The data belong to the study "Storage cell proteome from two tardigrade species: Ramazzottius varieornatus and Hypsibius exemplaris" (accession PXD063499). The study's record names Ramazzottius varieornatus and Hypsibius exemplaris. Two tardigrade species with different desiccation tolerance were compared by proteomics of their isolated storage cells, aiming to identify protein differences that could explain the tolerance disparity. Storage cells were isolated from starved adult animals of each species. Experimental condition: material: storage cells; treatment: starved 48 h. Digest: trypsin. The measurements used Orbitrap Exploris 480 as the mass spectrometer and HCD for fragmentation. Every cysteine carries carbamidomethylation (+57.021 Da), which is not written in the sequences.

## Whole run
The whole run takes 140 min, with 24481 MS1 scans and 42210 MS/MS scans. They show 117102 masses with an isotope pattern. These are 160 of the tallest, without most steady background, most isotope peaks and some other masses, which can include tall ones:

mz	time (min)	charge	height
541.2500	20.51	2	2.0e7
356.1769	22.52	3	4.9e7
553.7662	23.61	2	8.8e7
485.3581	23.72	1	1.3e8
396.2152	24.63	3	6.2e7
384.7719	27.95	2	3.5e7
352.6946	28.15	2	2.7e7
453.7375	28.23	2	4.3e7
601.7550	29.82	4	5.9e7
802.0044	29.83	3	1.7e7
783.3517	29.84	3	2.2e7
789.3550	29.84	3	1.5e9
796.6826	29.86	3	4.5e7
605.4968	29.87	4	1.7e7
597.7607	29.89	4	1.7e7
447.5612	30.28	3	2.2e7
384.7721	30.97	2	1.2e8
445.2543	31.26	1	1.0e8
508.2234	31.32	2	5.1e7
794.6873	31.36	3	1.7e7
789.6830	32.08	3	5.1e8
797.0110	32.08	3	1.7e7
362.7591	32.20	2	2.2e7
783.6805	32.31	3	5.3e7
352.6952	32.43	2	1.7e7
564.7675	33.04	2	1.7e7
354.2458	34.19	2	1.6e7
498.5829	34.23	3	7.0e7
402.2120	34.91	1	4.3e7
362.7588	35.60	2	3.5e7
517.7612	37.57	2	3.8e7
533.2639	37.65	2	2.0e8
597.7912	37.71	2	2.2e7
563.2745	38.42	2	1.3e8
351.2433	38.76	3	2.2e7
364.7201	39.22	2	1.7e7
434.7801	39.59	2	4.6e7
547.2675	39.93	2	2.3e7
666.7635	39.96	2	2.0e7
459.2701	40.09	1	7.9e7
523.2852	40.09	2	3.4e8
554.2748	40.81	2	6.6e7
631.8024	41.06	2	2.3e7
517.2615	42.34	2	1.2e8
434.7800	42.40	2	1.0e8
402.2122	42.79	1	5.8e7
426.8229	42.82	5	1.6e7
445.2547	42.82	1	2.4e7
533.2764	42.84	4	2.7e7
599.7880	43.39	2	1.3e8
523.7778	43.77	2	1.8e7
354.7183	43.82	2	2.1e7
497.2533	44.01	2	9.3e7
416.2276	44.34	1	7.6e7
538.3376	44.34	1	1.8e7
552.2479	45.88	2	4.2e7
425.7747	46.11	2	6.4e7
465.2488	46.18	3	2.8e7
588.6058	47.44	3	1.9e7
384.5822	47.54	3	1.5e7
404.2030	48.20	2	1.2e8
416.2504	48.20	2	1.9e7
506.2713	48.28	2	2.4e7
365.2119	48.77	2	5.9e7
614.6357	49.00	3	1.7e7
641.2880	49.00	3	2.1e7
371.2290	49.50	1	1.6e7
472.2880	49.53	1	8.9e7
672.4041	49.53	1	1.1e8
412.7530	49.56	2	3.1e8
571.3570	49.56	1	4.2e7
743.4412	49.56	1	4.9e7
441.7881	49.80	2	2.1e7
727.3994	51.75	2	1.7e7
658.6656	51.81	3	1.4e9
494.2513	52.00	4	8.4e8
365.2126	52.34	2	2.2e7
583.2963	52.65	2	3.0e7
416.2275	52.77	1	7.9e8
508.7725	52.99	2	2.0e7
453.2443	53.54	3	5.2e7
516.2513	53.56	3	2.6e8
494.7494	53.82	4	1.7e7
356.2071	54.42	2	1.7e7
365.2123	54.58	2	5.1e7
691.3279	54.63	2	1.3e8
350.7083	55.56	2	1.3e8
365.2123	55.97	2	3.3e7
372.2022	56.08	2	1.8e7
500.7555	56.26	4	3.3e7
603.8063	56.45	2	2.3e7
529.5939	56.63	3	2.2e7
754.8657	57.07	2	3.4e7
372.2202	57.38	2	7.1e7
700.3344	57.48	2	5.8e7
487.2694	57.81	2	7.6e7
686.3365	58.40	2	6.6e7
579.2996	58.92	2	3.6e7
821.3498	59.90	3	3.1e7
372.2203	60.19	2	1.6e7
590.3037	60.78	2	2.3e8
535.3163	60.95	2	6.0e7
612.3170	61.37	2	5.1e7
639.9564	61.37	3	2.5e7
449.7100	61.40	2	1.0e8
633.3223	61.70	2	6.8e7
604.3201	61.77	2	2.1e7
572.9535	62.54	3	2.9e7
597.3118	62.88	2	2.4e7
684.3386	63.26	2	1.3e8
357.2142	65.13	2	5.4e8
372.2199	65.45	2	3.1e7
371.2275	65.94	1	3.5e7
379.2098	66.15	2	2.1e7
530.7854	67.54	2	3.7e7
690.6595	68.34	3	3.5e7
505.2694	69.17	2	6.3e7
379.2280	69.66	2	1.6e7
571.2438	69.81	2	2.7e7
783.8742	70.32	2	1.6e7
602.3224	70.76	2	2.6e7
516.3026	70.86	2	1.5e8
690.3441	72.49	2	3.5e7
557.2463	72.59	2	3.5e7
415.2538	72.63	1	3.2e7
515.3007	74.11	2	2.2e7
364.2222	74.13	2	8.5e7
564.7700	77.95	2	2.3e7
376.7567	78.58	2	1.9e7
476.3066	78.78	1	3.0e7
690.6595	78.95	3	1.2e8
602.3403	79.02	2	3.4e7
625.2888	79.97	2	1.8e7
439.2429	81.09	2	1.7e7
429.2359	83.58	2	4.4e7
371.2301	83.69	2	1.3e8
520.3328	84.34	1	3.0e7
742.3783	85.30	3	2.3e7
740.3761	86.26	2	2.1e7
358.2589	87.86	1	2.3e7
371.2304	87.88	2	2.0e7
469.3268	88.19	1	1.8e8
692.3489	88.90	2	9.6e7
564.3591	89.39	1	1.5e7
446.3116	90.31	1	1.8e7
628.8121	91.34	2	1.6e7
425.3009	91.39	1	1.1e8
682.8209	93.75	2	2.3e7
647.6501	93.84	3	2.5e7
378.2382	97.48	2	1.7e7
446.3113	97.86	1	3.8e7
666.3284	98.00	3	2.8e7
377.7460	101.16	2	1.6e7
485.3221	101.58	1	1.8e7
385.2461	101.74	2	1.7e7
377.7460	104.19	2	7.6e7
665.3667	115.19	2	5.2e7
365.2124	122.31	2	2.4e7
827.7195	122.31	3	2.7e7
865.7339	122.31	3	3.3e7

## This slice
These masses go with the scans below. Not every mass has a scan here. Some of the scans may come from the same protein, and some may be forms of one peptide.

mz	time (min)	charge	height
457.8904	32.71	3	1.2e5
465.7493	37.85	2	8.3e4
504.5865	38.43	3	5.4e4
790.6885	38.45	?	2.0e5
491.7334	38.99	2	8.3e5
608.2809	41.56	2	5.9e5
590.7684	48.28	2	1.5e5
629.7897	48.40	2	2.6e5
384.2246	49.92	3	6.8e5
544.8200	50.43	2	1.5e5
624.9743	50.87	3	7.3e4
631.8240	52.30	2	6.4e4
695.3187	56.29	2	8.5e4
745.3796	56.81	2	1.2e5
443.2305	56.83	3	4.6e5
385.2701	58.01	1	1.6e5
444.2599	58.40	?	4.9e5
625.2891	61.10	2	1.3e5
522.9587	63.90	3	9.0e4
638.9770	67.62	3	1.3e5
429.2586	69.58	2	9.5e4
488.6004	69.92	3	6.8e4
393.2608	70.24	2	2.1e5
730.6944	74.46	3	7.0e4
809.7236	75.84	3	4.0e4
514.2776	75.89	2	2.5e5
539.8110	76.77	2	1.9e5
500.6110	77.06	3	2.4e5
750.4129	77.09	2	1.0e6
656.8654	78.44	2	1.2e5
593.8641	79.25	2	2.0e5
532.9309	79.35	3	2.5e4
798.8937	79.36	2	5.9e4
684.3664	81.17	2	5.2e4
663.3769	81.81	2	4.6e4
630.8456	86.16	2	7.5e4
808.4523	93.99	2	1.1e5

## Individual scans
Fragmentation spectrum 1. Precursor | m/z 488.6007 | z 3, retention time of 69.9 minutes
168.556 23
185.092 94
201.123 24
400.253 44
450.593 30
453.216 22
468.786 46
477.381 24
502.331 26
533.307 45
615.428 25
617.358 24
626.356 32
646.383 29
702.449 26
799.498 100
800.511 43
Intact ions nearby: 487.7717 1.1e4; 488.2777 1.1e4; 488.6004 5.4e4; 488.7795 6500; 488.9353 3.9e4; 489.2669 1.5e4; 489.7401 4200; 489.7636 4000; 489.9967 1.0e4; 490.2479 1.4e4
Matched peaks: 502.331 y4; 615.428 y5 +L; 702.449 y6 +S; 799.498 y7 +P; 400.253 y7++; 468.786 y8++ +H; 626.356 y11++ +ESV; 617.358 y11-H2O++; 185.092 a2; 201.123 int. SL
Candidate sequences:
* DPESVHPSLLLTR (firm)
From: Uncharacterized protein (BV898_11289, A0A1W0WHA3)

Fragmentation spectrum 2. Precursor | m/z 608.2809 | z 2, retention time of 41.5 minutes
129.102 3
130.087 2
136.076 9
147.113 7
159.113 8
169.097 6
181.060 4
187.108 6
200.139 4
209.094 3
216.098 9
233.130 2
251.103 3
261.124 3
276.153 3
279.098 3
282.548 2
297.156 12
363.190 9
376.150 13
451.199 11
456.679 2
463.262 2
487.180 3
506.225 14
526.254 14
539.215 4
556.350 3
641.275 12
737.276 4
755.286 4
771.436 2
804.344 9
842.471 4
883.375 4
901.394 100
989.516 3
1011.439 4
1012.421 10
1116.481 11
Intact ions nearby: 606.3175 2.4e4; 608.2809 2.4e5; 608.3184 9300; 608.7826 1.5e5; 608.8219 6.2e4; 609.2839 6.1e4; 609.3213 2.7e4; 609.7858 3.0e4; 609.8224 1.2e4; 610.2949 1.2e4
Matched peaks: 147.113 y1 +K; 276.153 y2 +E; 363.190 y3 +S; 526.254 y4 +Y; 641.275 y5 +D; 804.344 y6 +Y; 901.394 y7 +P; 451.199 y7++; 1116.481 y9 +SQ; 187.108 b2 +VS; 129.102 y1-H2O; 130.087 y1-NH3; 883.375 y7-H2O; 1011.439 y8-H2O; 1012.421 y8-NH3; 506.225 y8-H2O++; 169.097 b2-H2O; 297.156 b3-H2O; 159.113 a2; 216.098 int. SQ; 233.130 int. PY-CO; 251.103 int. YS; 261.124 int. PY; 279.098 int. YD; 376.150 int. PYD; 539.215 int. PYDY; 755.286 int. PYDYSE; 136.076 imm. Y
Candidate sequences:
* VSQPYDYSEK (firm)
From: Uncharacterized protein (BV898_01076, A0A1W0XD43)

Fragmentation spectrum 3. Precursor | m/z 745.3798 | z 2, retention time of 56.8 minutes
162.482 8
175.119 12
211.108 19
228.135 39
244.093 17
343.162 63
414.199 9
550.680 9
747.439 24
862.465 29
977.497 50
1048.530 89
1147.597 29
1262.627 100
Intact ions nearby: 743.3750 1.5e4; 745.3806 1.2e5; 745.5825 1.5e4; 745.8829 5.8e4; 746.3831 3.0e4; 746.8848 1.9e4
Matched peaks: 175.119 y1 +R; 747.439 y7; 862.465 y8 +N(deam); 977.497 y9 +D; 1048.530 y10 +A; 1147.597 y11 +V; 1262.627 y12 +D; 228.135 b2 +VQ; 343.162 b3 +D; 211.108 b2-NH3; 244.093 int. QD; 414.199 int. QDVA
Candidate sequences:
* VQDVADN(deam)GTTTLVR (firm)
From: non-specific serine/threonine protein kinase (BV898_12391, A0A1W0WDR4)

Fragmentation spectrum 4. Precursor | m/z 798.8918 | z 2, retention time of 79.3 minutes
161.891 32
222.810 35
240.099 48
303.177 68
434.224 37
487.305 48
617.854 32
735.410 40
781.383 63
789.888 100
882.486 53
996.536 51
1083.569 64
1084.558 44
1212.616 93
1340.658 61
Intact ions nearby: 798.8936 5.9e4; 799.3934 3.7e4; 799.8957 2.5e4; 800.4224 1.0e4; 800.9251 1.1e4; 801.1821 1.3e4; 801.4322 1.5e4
Matched peaks: 303.177 y3 +AGR; 487.305 y5 +AI; 735.410 y7 +TF; 882.486 y8 +F; 996.536 y9 +N; 1083.569 y10 +S; 1212.616 y11 +E; 1340.658 y12 +Q; 240.099 b2-NH3; 789.888 prec-H2O++
Candidate sequences:
* QQQESNFTFAIAGR (firm)
From: Saccharopine dehydrogenase-like oxidoreductase (BV898_01164, A0A1W0XBX2)

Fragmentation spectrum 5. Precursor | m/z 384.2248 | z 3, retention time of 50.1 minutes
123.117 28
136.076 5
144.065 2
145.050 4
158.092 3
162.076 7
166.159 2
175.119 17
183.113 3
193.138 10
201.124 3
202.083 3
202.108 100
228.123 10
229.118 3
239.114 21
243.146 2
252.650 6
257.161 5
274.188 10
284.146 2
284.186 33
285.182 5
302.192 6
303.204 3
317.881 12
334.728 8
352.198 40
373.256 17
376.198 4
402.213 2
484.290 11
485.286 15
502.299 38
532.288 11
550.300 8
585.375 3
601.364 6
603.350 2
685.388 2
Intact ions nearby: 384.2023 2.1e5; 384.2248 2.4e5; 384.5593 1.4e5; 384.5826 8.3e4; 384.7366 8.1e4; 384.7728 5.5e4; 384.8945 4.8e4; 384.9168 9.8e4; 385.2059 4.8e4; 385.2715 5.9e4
Matched peaks: 175.119 y1 +R; 274.188 y2 +V; 373.256 y3 +V; 502.299 y4 +E; 601.364 y5 +V; 239.114 b2 +TH; 352.198 b3 +I; 550.300 b5 +PT; 158.092 y1-NH3; 257.161 y2-NH3; 484.290 y4-H2O; 685.388 y6-NH3; 532.288 b5-H2O; 183.113 int. TV-H2O; 201.124 int. TV; 229.118 int. VE
Candidate sequences:
* THIPTVEVVR (firm)
From: Uncharacterized protein (BV898_01076, A0A1W0XD43)

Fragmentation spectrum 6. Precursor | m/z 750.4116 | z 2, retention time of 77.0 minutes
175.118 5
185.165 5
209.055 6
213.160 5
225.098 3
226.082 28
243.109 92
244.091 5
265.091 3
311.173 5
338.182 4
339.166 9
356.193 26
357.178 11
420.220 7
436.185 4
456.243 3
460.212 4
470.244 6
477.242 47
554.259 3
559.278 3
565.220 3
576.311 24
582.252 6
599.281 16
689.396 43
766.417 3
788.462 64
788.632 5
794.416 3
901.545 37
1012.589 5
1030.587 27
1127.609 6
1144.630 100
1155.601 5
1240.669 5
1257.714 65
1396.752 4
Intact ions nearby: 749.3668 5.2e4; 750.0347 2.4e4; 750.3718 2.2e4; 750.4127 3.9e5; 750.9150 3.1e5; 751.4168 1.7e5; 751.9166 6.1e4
Matched peaks: 175.118 y1 +R; 420.220 y4 +GST; 477.242 y5 +G; 576.311 y6 +V; 689.396 y7 +L; 788.462 y8 +V; 901.545 y9 +I; 1030.587 y10 +E; 1144.630 y11 +N; 1257.714 y12 +I; 243.109 b2 +NQ; 356.193 b3 +I; 599.281 b5 +NE; 460.212 y5-NH3; 559.278 y6-NH3; 1012.589 y10-H2O; 1127.609 y11-NH3; 225.098 b2-H2O; 226.082 b2-NH3; 338.182 b3-H2O; 339.166 b3-NH3; 582.252 b5-NH3; 185.165 int. IV-CO; 213.160 int. IV; 244.091 int. NE; 357.178 int. INE; 456.243 int. NEIV
Candidate sequences:
* NQINEIVLVGGSTR (firm)
From: HSP70-12 (RvY_12994-1, A0A1D1VNM2, Ramazzottius varieornatus)

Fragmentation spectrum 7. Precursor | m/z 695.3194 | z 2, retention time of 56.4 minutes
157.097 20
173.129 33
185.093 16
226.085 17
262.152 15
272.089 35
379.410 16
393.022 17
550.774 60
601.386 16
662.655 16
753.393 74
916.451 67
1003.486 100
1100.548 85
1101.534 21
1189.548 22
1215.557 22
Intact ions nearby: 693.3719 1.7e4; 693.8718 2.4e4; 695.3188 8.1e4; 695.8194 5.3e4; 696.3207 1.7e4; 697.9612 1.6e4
Matched peaks: 262.152 y2 +SR; 753.393 y6; 916.451 y7 +Y; 1003.486 y8 +S; 1100.548 y9 +P; 550.774 y9++; 1215.557 y10 +D; 272.089 b3-H2O; 157.097 int. PS-CO; 185.093 int. PS
Candidate sequences:
* SSDPSYTQYVSR (firm)
From: Beta-galactosidase (BV898_14856, A0A9X6NAA4)

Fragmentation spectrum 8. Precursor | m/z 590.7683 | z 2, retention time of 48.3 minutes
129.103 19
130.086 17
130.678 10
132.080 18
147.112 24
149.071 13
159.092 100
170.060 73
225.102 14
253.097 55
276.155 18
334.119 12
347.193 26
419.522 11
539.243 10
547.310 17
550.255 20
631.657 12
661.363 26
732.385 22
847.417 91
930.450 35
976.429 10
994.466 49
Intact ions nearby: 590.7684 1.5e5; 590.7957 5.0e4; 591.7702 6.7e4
Matched peaks: 147.112 y1 +K; 276.155 y2 +E; 347.193 y3 +A; 547.310 y5 +SL; 661.363 y6 +N; 732.385 y7 +A; 847.417 y8 +D; 994.466 y9 +M(ox); 334.119 b2 +WM(ox); 129.103 y1-H2O; 130.086 y1-NH3; 930.450 y9-CH4SO; 976.429 y9-H2O; 159.092 imm. W
Candidate sequences:
* WM(ox)DANSLAEK (firm)
From: HSP70-12 (RvY_12994-1, A0A1D1VNM2, Ramazzottius varieornatus)

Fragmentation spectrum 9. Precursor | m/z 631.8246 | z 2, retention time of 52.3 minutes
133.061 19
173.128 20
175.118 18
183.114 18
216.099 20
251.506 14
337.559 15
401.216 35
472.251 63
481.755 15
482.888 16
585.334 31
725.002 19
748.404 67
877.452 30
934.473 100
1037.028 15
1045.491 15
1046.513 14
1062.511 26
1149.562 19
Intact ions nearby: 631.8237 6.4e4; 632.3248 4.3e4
Matched peaks: 175.118 y1 +R; 401.216 y3 +PE; 472.251 y4 +A; 585.334 y5 +L; 748.404 y6 +Y; 877.452 y7 +E; 934.473 y8 +G; 1062.511 y9 +Q; 1149.562 y10 +S; 1045.491 y9-NH3; 183.114 b2-H2O; 173.128 a2; 216.099 int. SQ
Candidate sequences:
* LSQGEYLAPER (firm)
From: long-chain-fatty-acid--CoA ligase (BV898_04608, A0A1W0X1M9)

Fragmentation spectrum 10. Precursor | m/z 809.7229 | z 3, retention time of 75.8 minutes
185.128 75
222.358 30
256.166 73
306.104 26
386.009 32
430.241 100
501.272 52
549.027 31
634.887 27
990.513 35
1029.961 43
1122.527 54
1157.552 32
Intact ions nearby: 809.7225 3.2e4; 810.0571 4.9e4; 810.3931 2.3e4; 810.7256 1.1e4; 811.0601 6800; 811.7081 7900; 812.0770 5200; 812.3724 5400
Matched peaks: 430.241 y4; 501.272 y5 +A; 990.513 y9; 1029.961 y20++; 1157.552 y23++ +AAL; 185.128 b2 +LA; 256.166 b3 +A
Candidate sequences:
* LAALNSIGSHGDDGEFDQVAPGTR (good)
From: GTP cyclohydrolase 1 (BV898_14012, A0A1W0W928)

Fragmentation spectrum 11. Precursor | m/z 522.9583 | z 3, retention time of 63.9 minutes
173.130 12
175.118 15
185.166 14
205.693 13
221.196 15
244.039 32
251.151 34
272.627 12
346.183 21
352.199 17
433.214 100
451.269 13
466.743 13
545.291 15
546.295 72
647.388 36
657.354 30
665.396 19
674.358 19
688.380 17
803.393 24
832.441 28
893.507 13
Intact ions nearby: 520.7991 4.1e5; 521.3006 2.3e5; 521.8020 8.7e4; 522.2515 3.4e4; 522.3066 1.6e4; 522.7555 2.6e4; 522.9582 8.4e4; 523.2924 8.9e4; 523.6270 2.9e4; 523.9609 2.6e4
Matched peaks: 175.118 y1 +R; 346.183 y3 +GN; 433.214 y4 +S; 546.295 y5 +L; 674.358 y6 +Q; 803.393 y7 +E; 251.151 b2 +LH; 352.199 b3 +T; 451.269 b4 +V; 665.396 b6 +IT; 893.507 b8 +VE; 647.388 b6-H2O
Candidate sequences:
* LHTVITVEQLSGNR (firm)
From: long-chain-fatty-acid--CoA ligase (BV898_04608, A0A1W0X1M9)

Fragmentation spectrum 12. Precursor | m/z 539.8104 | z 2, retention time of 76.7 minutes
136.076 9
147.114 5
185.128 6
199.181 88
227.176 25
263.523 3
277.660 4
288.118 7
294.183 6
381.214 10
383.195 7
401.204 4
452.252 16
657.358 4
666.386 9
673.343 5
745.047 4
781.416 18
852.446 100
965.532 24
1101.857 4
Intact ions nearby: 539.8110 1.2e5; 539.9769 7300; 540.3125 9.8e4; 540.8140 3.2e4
Matched peaks: 147.114 y1 +K; 294.183 y2 +F; 381.214 y3 +S; 452.252 y4 +A; 666.386 y6 +TI; 781.416 y7 +D; 852.446 y8 +A; 965.532 y9 +I; 227.176 b2 +II; 199.181 a2; 185.128 int. IA; 288.118 int. ADT; 401.204 int. IADT
Candidate sequences:
* IIADTIASFK (firm)
From: ornithine aminotransferase (BV898_00067, A0A1W0XER6)

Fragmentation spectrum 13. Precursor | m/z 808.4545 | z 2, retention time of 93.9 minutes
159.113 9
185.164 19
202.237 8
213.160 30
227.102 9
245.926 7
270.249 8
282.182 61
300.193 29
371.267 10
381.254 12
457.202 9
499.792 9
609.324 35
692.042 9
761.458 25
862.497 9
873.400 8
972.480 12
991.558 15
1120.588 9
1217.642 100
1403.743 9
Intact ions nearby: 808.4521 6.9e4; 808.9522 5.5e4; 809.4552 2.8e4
Matched peaks: 761.458 y7; 862.497 y8 +T; 991.558 y9 +E; 1120.588 y10 +E; 1217.642 y11 +P; 609.324 y11++; 1403.743 y13 +SV; 213.160 b2 +VL; 300.193 b3 +S; 282.182 b3-H2O; 381.254 b4-H2O; 185.164 a2; 227.102 int. PE
Candidate sequences:
* VLSVPEETPFTAVVK (firm)
From: Ubiquitin-fold modifier 1 (BV898_15059, A0A9X6NA46)

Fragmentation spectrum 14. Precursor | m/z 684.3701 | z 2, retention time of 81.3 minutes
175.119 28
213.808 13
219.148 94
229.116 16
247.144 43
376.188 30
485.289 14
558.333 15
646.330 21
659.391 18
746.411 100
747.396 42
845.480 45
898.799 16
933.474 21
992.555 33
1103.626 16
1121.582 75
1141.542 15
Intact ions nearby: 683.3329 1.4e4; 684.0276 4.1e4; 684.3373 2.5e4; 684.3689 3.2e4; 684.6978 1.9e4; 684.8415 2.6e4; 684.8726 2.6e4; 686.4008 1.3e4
Matched peaks: 175.119 y1 +R; 558.333 y5; 659.391 y6 +T; 746.411 y7 +S; 845.480 y8 +V; 992.555 y9 +F; 1121.582 y10 +E; 247.144 b2 +FV; 376.188 b3 +E; 219.148 a2
Candidate sequences:
* FVEFVSTAQAIR (firm)
From: Uncharacterized protein (BV898_11289, A0A1W0WHA3)

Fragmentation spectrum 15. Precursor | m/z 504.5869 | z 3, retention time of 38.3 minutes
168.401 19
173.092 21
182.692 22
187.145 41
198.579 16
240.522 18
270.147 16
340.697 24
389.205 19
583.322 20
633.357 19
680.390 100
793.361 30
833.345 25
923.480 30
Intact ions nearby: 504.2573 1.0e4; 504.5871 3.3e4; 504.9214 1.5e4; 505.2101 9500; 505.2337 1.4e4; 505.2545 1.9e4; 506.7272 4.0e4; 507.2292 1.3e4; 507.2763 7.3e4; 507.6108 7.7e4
Matched peaks: 583.322 y5; 680.390 y6 +P; 340.697 y6++; 923.480 y8 +NE; 389.205 b4; 270.147 b3-H2O; 173.092 int. TA
Candidate sequences:
* SSLTAENEPGIHTR (good)
From: long-chain-fatty-acid--CoA ligase (BV898_04608, A0A1W0X1M9)

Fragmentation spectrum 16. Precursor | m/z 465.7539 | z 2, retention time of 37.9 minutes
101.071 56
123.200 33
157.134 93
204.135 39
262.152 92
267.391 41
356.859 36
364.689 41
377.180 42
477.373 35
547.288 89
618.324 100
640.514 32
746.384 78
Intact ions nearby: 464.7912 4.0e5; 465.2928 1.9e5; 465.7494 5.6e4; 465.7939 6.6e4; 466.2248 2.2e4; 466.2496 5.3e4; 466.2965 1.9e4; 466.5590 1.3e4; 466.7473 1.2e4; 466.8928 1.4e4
Matched peaks: 262.152 y2 +SR; 377.180 y3 +D; 547.288 y5 +GL; 618.324 y6 +A; 746.384 y7 +Q; 364.689 y7-H2O++; 157.134 a2; 101.071 imm. Q
Candidate sequences:
* ALQAGLDSR (firm)
From: 2-methoxy-6-polyprenyl-1,4-benzoquinol methylase, mitochondrial (BV898_08411, A0A1W0WQJ4)

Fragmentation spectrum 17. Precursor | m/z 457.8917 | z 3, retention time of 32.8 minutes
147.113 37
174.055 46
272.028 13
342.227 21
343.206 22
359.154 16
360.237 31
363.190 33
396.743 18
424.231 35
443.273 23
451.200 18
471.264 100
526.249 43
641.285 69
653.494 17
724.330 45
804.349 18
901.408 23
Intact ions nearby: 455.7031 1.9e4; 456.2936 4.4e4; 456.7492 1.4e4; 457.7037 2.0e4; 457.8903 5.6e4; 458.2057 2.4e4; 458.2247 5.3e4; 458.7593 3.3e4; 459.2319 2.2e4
Relative to scan 2, this peptide measures about 156.11 Da heavier. Recurring here: scan 2's y1, y3, y4, y5, y6, y7 and y7++. Moved by the same mass: that scan's b2 to 343.206 (b3 here).
Matched peaks: 147.113 y1 +K; 363.190 y3 +SE; 526.249 y4 +Y; 641.285 y5 +D; 804.349 y6 +Y; 901.408 y7 +P; 451.200 y7++; 343.206 b3 +RVS; 471.264 b4 +Q; 443.273 a4
Candidate sequences:
* RVSQPYDYSEK (firm)
From: Uncharacterized protein (BV898_01076, A0A1W0XD43)

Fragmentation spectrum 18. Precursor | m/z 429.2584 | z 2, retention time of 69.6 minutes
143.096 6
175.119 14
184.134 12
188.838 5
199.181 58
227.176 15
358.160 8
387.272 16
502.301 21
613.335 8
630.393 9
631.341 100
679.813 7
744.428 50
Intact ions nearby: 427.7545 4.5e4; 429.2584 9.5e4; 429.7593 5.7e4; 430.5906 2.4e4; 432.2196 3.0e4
Matched peaks: 175.119 y1 +R; 387.272 y3 +LV; 502.301 y4 +D; 631.341 y5 +E; 744.428 y6 +L; 227.176 b2 +IL; 613.335 y5-H2O; 199.181 a2; 358.160 int. LED
Candidate sequences:
* ILEDLVR (good)
From: long-chain-fatty-acid--CoA ligase (BV898_04608, A0A1W0X1M9)

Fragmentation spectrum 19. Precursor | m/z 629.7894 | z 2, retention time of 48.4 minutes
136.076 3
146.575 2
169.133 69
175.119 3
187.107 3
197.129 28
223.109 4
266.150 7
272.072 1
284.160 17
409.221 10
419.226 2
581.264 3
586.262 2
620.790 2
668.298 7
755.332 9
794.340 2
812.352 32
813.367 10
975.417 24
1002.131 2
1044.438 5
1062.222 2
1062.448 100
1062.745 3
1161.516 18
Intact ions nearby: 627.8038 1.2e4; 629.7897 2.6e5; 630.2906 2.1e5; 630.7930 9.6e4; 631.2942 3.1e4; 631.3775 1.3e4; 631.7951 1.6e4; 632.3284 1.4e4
Matched peaks: 175.119 y1 +R; 409.221 y3 +FS; 581.264 y5 +GD; 668.298 y6 +S; 755.332 y7 +S; 812.352 y8 +G; 975.417 y9 +Y; 1062.448 y10 +S; 1161.516 y11 +V; 197.129 b2 +PV; 284.160 b3 +S; 794.340 y8-H2O; 1044.438 y10-H2O; 266.150 b3-H2O; 169.133 a2; 187.107 int. VS; 136.076 imm. Y
Candidate sequences:
* PVSYGSSGDFSR (firm)
From: Proline iminopeptidase (BV898_11743, A0A1W0WFW0)

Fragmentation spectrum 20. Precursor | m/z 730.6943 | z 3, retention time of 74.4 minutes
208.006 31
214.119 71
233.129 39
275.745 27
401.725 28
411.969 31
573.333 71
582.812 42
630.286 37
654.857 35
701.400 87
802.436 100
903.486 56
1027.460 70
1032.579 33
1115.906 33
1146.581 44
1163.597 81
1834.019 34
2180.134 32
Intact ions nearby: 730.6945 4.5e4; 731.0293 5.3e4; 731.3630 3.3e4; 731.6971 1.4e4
Matched peaks: 573.333 y5; 701.400 y6 +Q; 802.436 y7 +T; 401.725 y7++; 903.486 y8 +T; 1163.597 y10 +PY; 214.119 b3 +AAA; 1027.460 b10; 1146.581 y10-NH3
Candidate sequences:
* AAALDVNENEPYTTQTSPLR (good)
From: C-terminal-binding protein 2 (BV898_07563, A0A1W0WT58)

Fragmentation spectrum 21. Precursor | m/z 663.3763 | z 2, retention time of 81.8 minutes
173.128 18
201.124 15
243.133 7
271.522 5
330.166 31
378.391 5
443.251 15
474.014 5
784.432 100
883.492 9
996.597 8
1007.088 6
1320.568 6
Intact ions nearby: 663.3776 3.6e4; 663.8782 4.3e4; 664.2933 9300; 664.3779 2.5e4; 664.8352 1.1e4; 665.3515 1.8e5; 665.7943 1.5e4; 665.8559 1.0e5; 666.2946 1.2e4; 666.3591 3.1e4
Matched peaks: 784.432 y7; 201.124 b2 +SI; 330.166 b3 +E; 443.251 b4 +L; 173.128 a2; 243.133 int. IE
Candidate sequences:
* SIELVPLAAQER (good)
From: Phosphatidate phosphatase LPIN3 (BV898_11288, A0A1W0WH86)

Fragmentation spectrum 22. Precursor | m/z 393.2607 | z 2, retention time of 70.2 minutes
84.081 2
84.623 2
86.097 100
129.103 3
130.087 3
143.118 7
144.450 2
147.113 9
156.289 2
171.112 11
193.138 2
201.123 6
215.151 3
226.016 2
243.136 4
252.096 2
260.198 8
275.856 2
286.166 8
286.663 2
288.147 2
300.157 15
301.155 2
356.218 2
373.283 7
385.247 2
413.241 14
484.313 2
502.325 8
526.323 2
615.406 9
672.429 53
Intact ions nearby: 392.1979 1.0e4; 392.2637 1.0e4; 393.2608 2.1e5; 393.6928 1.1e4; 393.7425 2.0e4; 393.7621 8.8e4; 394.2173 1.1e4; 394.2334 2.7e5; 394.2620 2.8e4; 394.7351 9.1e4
Matched peaks: 147.113 y1 +K; 260.198 y2 +I; 373.283 y3 +I; 502.325 y4 +E; 615.406 y5 +I; 672.429 y6 +G; 171.112 b2 +IG; 413.241 b4 +IE; 526.323 b5 +I; 129.103 y1-H2O; 130.087 y1-NH3; 484.313 y4-H2O; 143.118 a2; 385.247 a4; 243.136 int. IE; 300.157 int. GIE; 356.218 int. IEI; 84.081 imm. K-NH3; 86.097 imm. L/I
Candidate sequences:
* IGIEIIK (firm)

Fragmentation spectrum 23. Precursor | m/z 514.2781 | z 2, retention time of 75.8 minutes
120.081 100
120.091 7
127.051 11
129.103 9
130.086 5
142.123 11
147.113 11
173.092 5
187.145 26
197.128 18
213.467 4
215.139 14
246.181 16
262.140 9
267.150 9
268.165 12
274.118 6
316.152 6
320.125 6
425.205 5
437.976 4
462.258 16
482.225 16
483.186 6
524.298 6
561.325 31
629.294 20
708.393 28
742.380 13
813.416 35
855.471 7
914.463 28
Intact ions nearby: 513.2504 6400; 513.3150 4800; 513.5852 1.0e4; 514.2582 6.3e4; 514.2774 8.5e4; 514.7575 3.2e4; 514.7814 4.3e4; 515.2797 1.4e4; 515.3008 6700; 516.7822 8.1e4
Matched peaks: 147.113 y1 +K; 262.140 y2 +D; 425.205 y3 +Y; 482.225 y4 +G; 629.294 y5 +F; 742.380 y6 +L; 813.416 y7 +A; 914.463 y8 +T; 215.139 b2 +IT; 129.103 y1-H2O; 130.086 y1-NH3; 197.128 b2-H2O; 268.165 b3-H2O; 187.145 a2; 173.092 int. TA; 483.186 int. FGYD; 120.081 imm. F
Candidate sequences:
* ITALFGYDK (firm)
From: ornithine aminotransferase (BV898_00067, A0A1W0XER6)
Probably co-isolated: GDFFVTDVK/2 at m/z 514.26, with 246.181 y2; 320.125 b3; 462.258 y4; 561.325 y5; 708.393 y6

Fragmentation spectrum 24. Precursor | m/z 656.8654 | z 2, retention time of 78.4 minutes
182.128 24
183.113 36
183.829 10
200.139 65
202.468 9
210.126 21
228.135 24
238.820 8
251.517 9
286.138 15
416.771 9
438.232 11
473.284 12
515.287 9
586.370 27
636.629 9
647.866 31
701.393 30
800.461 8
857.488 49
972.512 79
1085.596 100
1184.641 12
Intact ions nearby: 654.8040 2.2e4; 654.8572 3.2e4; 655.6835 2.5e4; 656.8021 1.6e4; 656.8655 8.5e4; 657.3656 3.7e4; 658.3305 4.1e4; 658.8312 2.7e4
Matched peaks: 473.284 y4; 586.370 y5 +L; 701.393 y6 +D; 800.461 y7 +V; 857.488 y8 +G; 972.512 y9 +D; 1085.596 y10 +L; 1184.641 y11 +V; 228.135 b2 +QV; 210.126 b2-H2O; 438.232 b4-H2O; 200.139 a2; 647.866 prec-H2O++; 286.138 int. LDG
Candidate sequences:
* QVLDGVDLQVAR (firm)
From: Uncharacterized protein (BV898_11289, A0A1W0WHA3)

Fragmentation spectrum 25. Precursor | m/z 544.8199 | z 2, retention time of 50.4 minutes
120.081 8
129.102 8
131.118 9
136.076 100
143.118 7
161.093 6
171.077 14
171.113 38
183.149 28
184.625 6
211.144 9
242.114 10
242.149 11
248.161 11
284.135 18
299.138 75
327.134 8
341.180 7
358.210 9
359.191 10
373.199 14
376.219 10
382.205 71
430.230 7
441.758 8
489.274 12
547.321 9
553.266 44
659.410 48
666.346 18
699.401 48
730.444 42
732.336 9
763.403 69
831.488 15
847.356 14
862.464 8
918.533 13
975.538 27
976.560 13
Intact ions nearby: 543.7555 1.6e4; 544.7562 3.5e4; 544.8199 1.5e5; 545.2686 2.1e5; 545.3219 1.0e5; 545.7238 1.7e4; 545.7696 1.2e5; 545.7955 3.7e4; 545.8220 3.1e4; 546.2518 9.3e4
Matched peaks: 248.161 y2 +TK; 376.219 y3 +Q; 659.410 y6 +IGI; 730.444 y7 +A; 831.488 y8 +T; 918.533 y9 +S; 975.538 y10 +G; 171.113 b2 +LG; 359.191 b4 +ST; 430.230 b5 +A; 129.102 y1-H2O; 358.210 y3-H2O; 341.180 b4-H2O; 143.118 a2; 242.149 int. AIG
Candidate sequences:
* LGSTAIGIQTK (firm)
From: Proteasome subunit alpha type (RvY_05362-1, A0A1D1UYE5, Ramazzottius varieornatus)

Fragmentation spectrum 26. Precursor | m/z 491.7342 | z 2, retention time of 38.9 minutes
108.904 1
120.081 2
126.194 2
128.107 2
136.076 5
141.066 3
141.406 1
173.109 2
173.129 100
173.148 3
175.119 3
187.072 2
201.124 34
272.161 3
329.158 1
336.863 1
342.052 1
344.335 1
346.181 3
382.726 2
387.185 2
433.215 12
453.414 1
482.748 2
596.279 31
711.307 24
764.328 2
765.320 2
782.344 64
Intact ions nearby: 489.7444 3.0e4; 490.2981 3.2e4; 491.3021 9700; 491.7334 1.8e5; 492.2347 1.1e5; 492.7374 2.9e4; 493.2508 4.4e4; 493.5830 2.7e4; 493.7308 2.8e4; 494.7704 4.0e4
Matched peaks: 175.119 y1 +R; 346.181 y3 +NG; 433.215 y4 +S; 596.279 y5 +Y; 711.307 y6 +D; 782.344 y7 +A; 201.124 b2 +SL; 272.161 b3 +A; 387.185 b4 +D; 329.158 y3-NH3; 764.328 y7-H2O; 765.320 y7-NH3; 173.129 a2; 187.072 int. AD; 136.076 imm. Y
Candidate sequences:
* SLADYSNGR (firm)
From: Chitin-binding type-2 domain-containing protein (BV898_08183, A0A1W0WR93)

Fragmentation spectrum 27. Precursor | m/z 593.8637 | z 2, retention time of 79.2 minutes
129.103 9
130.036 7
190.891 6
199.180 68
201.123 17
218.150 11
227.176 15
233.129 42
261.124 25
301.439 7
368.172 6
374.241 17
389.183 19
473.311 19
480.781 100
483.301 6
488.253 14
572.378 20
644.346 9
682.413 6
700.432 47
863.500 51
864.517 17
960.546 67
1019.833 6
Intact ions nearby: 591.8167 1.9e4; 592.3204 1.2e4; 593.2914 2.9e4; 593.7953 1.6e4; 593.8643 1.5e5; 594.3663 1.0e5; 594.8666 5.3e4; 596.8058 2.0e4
Matched peaks: 218.150 y2 +AK; 374.241 y4 +GV; 473.311 y5 +V; 572.378 y6 +V; 700.432 y7 +Q; 863.500 y8 +Y; 960.546 y9 +P; 480.781 y9++; 227.176 b2 +LL; 129.103 y1-H2O; 201.123 y2-NH3; 199.180 a2; 233.129 int. PY-CO; 261.124 int. PY; 389.183 int. PYQ; 488.253 int. PYQV; 644.346 int. PYQVVG
Candidate sequences:
* LLPYQVVGVAK (firm)
From: Uncharacterized protein (BV898_00022, A0A1W0XEH9)

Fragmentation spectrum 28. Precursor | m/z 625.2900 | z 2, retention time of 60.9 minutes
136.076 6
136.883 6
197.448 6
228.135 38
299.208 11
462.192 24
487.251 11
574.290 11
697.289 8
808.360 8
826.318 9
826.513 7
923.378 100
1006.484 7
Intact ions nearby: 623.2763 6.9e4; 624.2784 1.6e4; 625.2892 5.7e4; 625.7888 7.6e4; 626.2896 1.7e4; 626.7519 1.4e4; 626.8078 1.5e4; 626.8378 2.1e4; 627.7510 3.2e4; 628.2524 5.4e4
Matched peaks: 826.318 y6; 923.378 y7 +P; 462.192 y7++; 228.135 b3 +GGL; 136.076 imm. Y
Candidate sequences:
* GGLVPEYDRED (good)
From: Uncharacterized protein (BV898_11289, A0A1W0WHA3)

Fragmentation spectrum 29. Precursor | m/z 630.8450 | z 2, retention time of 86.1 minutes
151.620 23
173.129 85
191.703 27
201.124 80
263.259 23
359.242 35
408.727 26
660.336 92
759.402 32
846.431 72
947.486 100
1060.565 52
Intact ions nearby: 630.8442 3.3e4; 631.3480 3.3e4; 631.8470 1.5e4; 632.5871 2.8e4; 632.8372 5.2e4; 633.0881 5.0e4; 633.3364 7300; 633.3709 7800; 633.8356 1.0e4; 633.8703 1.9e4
Matched peaks: 359.242 y3 +ALR; 660.336 y6 +GED; 759.402 y7 +V; 846.431 y8 +S; 947.486 y9 +T; 1060.565 y10 +L; 201.124 b2 +SL; 173.129 a2
Candidate sequences:
* SLLTSVGEDALR (firm)
From: GTP cyclohydrolase 1 (BV898_14012, A0A1W0W928)

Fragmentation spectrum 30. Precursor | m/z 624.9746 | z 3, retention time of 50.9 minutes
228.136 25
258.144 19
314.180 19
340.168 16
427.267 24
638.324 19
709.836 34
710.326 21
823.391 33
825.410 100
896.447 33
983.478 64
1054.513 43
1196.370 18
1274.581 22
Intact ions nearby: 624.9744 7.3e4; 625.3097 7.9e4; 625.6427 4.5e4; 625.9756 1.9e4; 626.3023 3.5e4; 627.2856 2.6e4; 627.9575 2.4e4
Matched peaks: 825.410 y7; 896.447 y8 +A; 983.478 y9 +S; 1054.513 y10 +A; 1274.581 y12 +GY; 709.836 y14++ +GS; 823.391 y17++ +GGI; 228.136 b3 +AGV; 258.144 y2-H2O; 638.324 b9-H2O
Candidate sequences:
* AGVGGIGSGYASAPHDTVEK (good)
From: Uncharacterized protein (BV898_11289, A0A1W0WHA3)

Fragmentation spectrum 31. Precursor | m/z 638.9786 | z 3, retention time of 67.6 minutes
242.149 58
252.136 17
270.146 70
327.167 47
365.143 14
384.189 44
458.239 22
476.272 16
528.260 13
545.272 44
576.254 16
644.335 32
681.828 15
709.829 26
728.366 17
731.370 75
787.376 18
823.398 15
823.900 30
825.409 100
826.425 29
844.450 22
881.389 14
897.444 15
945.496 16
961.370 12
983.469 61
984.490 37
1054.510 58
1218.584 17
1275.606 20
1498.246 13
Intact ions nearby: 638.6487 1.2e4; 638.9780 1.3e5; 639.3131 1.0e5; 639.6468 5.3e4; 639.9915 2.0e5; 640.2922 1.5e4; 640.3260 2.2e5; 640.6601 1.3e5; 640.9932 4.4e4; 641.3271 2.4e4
Against scan 30, this peptide measures about 42.01 Da heavier. The peaks in common include that scan's y7, y9, y10, y14++ and y17++. Moved by the same mass: that scan's b3 to 270.146.
Matched peaks: 476.272 y4; 728.366 y6 +HD; 825.409 y7 +P; 983.469 y9 +SA; 1054.510 y10 +A; 709.829 y14++; 823.398 y17++ +GGI; 270.146 b3 +(ac)-AGV; 327.167 b4 +G; 384.189 b5 +G; 252.136 b3-H2O; 242.149 a3; 823.900 y17++ iso1
Candidate sequences:
* (ac)-AGVGGIGSGYASAPHDTVEK (good)
From: Uncharacterized protein (BV898_11289, A0A1W0WHA3)

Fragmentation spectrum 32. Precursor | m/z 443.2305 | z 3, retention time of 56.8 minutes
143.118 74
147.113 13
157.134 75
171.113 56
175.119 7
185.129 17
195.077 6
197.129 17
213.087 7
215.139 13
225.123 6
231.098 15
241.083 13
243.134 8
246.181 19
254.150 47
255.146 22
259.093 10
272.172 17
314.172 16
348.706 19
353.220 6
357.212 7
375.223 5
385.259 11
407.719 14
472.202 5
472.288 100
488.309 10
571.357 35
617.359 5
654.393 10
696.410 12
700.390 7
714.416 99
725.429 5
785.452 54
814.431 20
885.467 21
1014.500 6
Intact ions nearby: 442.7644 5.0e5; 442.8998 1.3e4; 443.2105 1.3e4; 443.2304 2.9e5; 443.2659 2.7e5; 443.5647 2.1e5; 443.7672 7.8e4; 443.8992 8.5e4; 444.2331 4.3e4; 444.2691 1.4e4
Matched peaks: 147.113 y1 +K; 246.181 y2 +V; 375.223 y3 +E; 488.309 y4 +L; 617.359 y5 +E; 700.390 y6 +T(-h2o); 814.431 y7 +N; 407.719 y7++; 885.467 y8 +A; 1014.500 y9 +E; 185.129 b2 +AL; 314.172 b3 +E; 357.212 y3-H2O; 157.134 a2
Candidate sequences:
* ALEEANT(-h2o)ELEVK (good)
* ALEEANTE(-h2o)LEVK (speculative)
The peaks do not settle the modification site.

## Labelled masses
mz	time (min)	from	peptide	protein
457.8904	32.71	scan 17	RVSQPYDYSEK	Uncharacterized protein (A0A1W0XD43)
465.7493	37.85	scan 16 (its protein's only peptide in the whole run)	ALQAGLDSR	2-methoxy-6-polyprenyl-1,4-benzoquinol methylase, mitochondrial (A0A1W0WQJ4) (rests on one peptide)
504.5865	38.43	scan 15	SSLTAENEPGIHTR	long-chain-fatty-acid--CoA ligase (A0A1W0X1M9)
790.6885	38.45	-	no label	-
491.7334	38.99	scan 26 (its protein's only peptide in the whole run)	SLADYSNGR	Chitin-binding type-2 domain-containing protein (A0A1W0WR93) (rests on one peptide)
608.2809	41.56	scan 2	VSQPYDYSEK	Uncharacterized protein (A0A1W0XD43)
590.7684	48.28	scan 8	WM(ox)DANSLAEK	HSP70-12 (A0A1D1VNM2)
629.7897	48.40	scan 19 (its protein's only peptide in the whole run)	PVSYGSSGDFSR	Proline iminopeptidase (A0A1W0WFW0) (rests on one peptide)
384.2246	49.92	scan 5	THIPTVEVVR	Uncharacterized protein (A0A1W0XD43)
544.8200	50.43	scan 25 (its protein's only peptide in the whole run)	LGSTAIGIQTK	Proteasome subunit alpha type (A0A1D1UYE5) (rests on one peptide)
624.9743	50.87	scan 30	AGVGGIGSGYASAPHDTVEK	Uncharacterized protein (A0A1W0WHA3)
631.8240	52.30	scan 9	LSQGEYLAPER	long-chain-fatty-acid--CoA ligase (A0A1W0X1M9)
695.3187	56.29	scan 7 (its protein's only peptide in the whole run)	SSDPSYTQYVSR	Beta-galactosidase (A0A9X6NAA4) (rests on one peptide)
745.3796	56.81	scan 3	VQDVADN(deam)GTTTLVR	non-specific serine/threonine protein kinase (A0A1W0WDR4)
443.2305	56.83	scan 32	ALEEANT(-h2o)ELEVK (site uncertain)	-
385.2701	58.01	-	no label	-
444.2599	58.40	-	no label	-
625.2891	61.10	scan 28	GGLVPEYDRED	Uncharacterized protein (A0A1W0WHA3)
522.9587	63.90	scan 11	LHTVITVEQLSGNR	long-chain-fatty-acid--CoA ligase (A0A1W0X1M9)
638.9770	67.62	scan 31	(ac)-AGVGGIGSGYASAPHDTVEK	Uncharacterized protein (A0A1W0WHA3)
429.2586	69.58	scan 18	ILEDLVR	long-chain-fatty-acid--CoA ligase (A0A1W0X1M9)
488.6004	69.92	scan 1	DPESVHPSLLLTR	Uncharacterized protein (A0A1W0WHA3)
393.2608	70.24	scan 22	IGIEIIK	-
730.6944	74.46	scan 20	AAALDVNENEPYTTQTSPLR	C-terminal-binding protein 2 (A0A1W0WT58)
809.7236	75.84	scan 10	LAALNSIGSHGDDGEFDQVAPGTR	GTP cyclohydrolase 1 (A0A1W0W928)
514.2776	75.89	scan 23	ITALFGYDK	ornithine aminotransferase (A0A1W0XER6)
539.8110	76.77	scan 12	IIADTIASFK	ornithine aminotransferase (A0A1W0XER6)
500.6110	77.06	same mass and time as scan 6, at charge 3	NQINEIVLVGGSTR	HSP70-12 (A0A1D1VNM2)
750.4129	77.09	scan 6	NQINEIVLVGGSTR	HSP70-12 (A0A1D1VNM2)
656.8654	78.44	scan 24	QVLDGVDLQVAR	Uncharacterized protein (A0A1W0WHA3)
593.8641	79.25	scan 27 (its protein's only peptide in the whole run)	LLPYQVVGVAK	Uncharacterized protein (A0A1W0XEH9) (rests on one peptide)
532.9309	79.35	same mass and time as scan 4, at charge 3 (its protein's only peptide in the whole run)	QQQESNFTFAIAGR	Saccharopine dehydrogenase-like oxidoreductase (A0A1W0XBX2) (rests on one peptide)
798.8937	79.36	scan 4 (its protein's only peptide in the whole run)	QQQESNFTFAIAGR	Saccharopine dehydrogenase-like oxidoreductase (A0A1W0XBX2) (rests on one peptide)
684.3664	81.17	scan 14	FVEFVSTAQAIR	Uncharacterized protein (A0A1W0WHA3)
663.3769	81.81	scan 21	SIELVPLAAQER	Phosphatidate phosphatase LPIN3 (A0A1W0WH86)
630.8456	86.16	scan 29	SLLTSVGEDALR	GTP cyclohydrolase 1 (A0A1W0W928)
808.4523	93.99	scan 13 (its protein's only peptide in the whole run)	VLSVPEETPFTAVVK	Ubiquitin-fold modifier 1 (A0A9X6NA46) (rests on one peptide)

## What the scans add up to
- Scans 1, 14, 24, 28, 30 and 31: 5 peptides of Uncharacterized protein (BV898_11289, A0A1W0WHA3). These scans cover residues 2-33, 81-92, 114-126 and 345-355 of its 355 residues.
- Scans 2, 5 and 17: 3 peptides of Uncharacterized protein (BV898_01076, A0A1W0XD43). These scans cover residues 26-36 and 42-51 of its 103 residues.
- Scans 6 and 8: 2 peptides of HSP70-12 (RvY_12994-1, A0A1D1VNM2, Ramazzottius varieornatus). These scans cover residues 329-342 and 580-589 of its 650 residues.
- Scans 9, 11, 15 and 18: 4 peptides of long-chain-fatty-acid--CoA ligase (BV898_04608, A0A1W0X1M9). These scans cover residues 41-54, 198-211, 539-549 and 611-617 of its 672 residues.
- Scans 10 and 29: 2 peptides of GTP cyclohydrolase 1 (BV898_14012, A0A1W0W928). These scans cover residues 20-43 and 56-67 of its 231 residues.
- Scans 12 and 23: 2 peptides of ornithine aminotransferase (BV898_00067, A0A1W0XER6). These scans cover residues 109-117 and 412-421 of its 646 residues.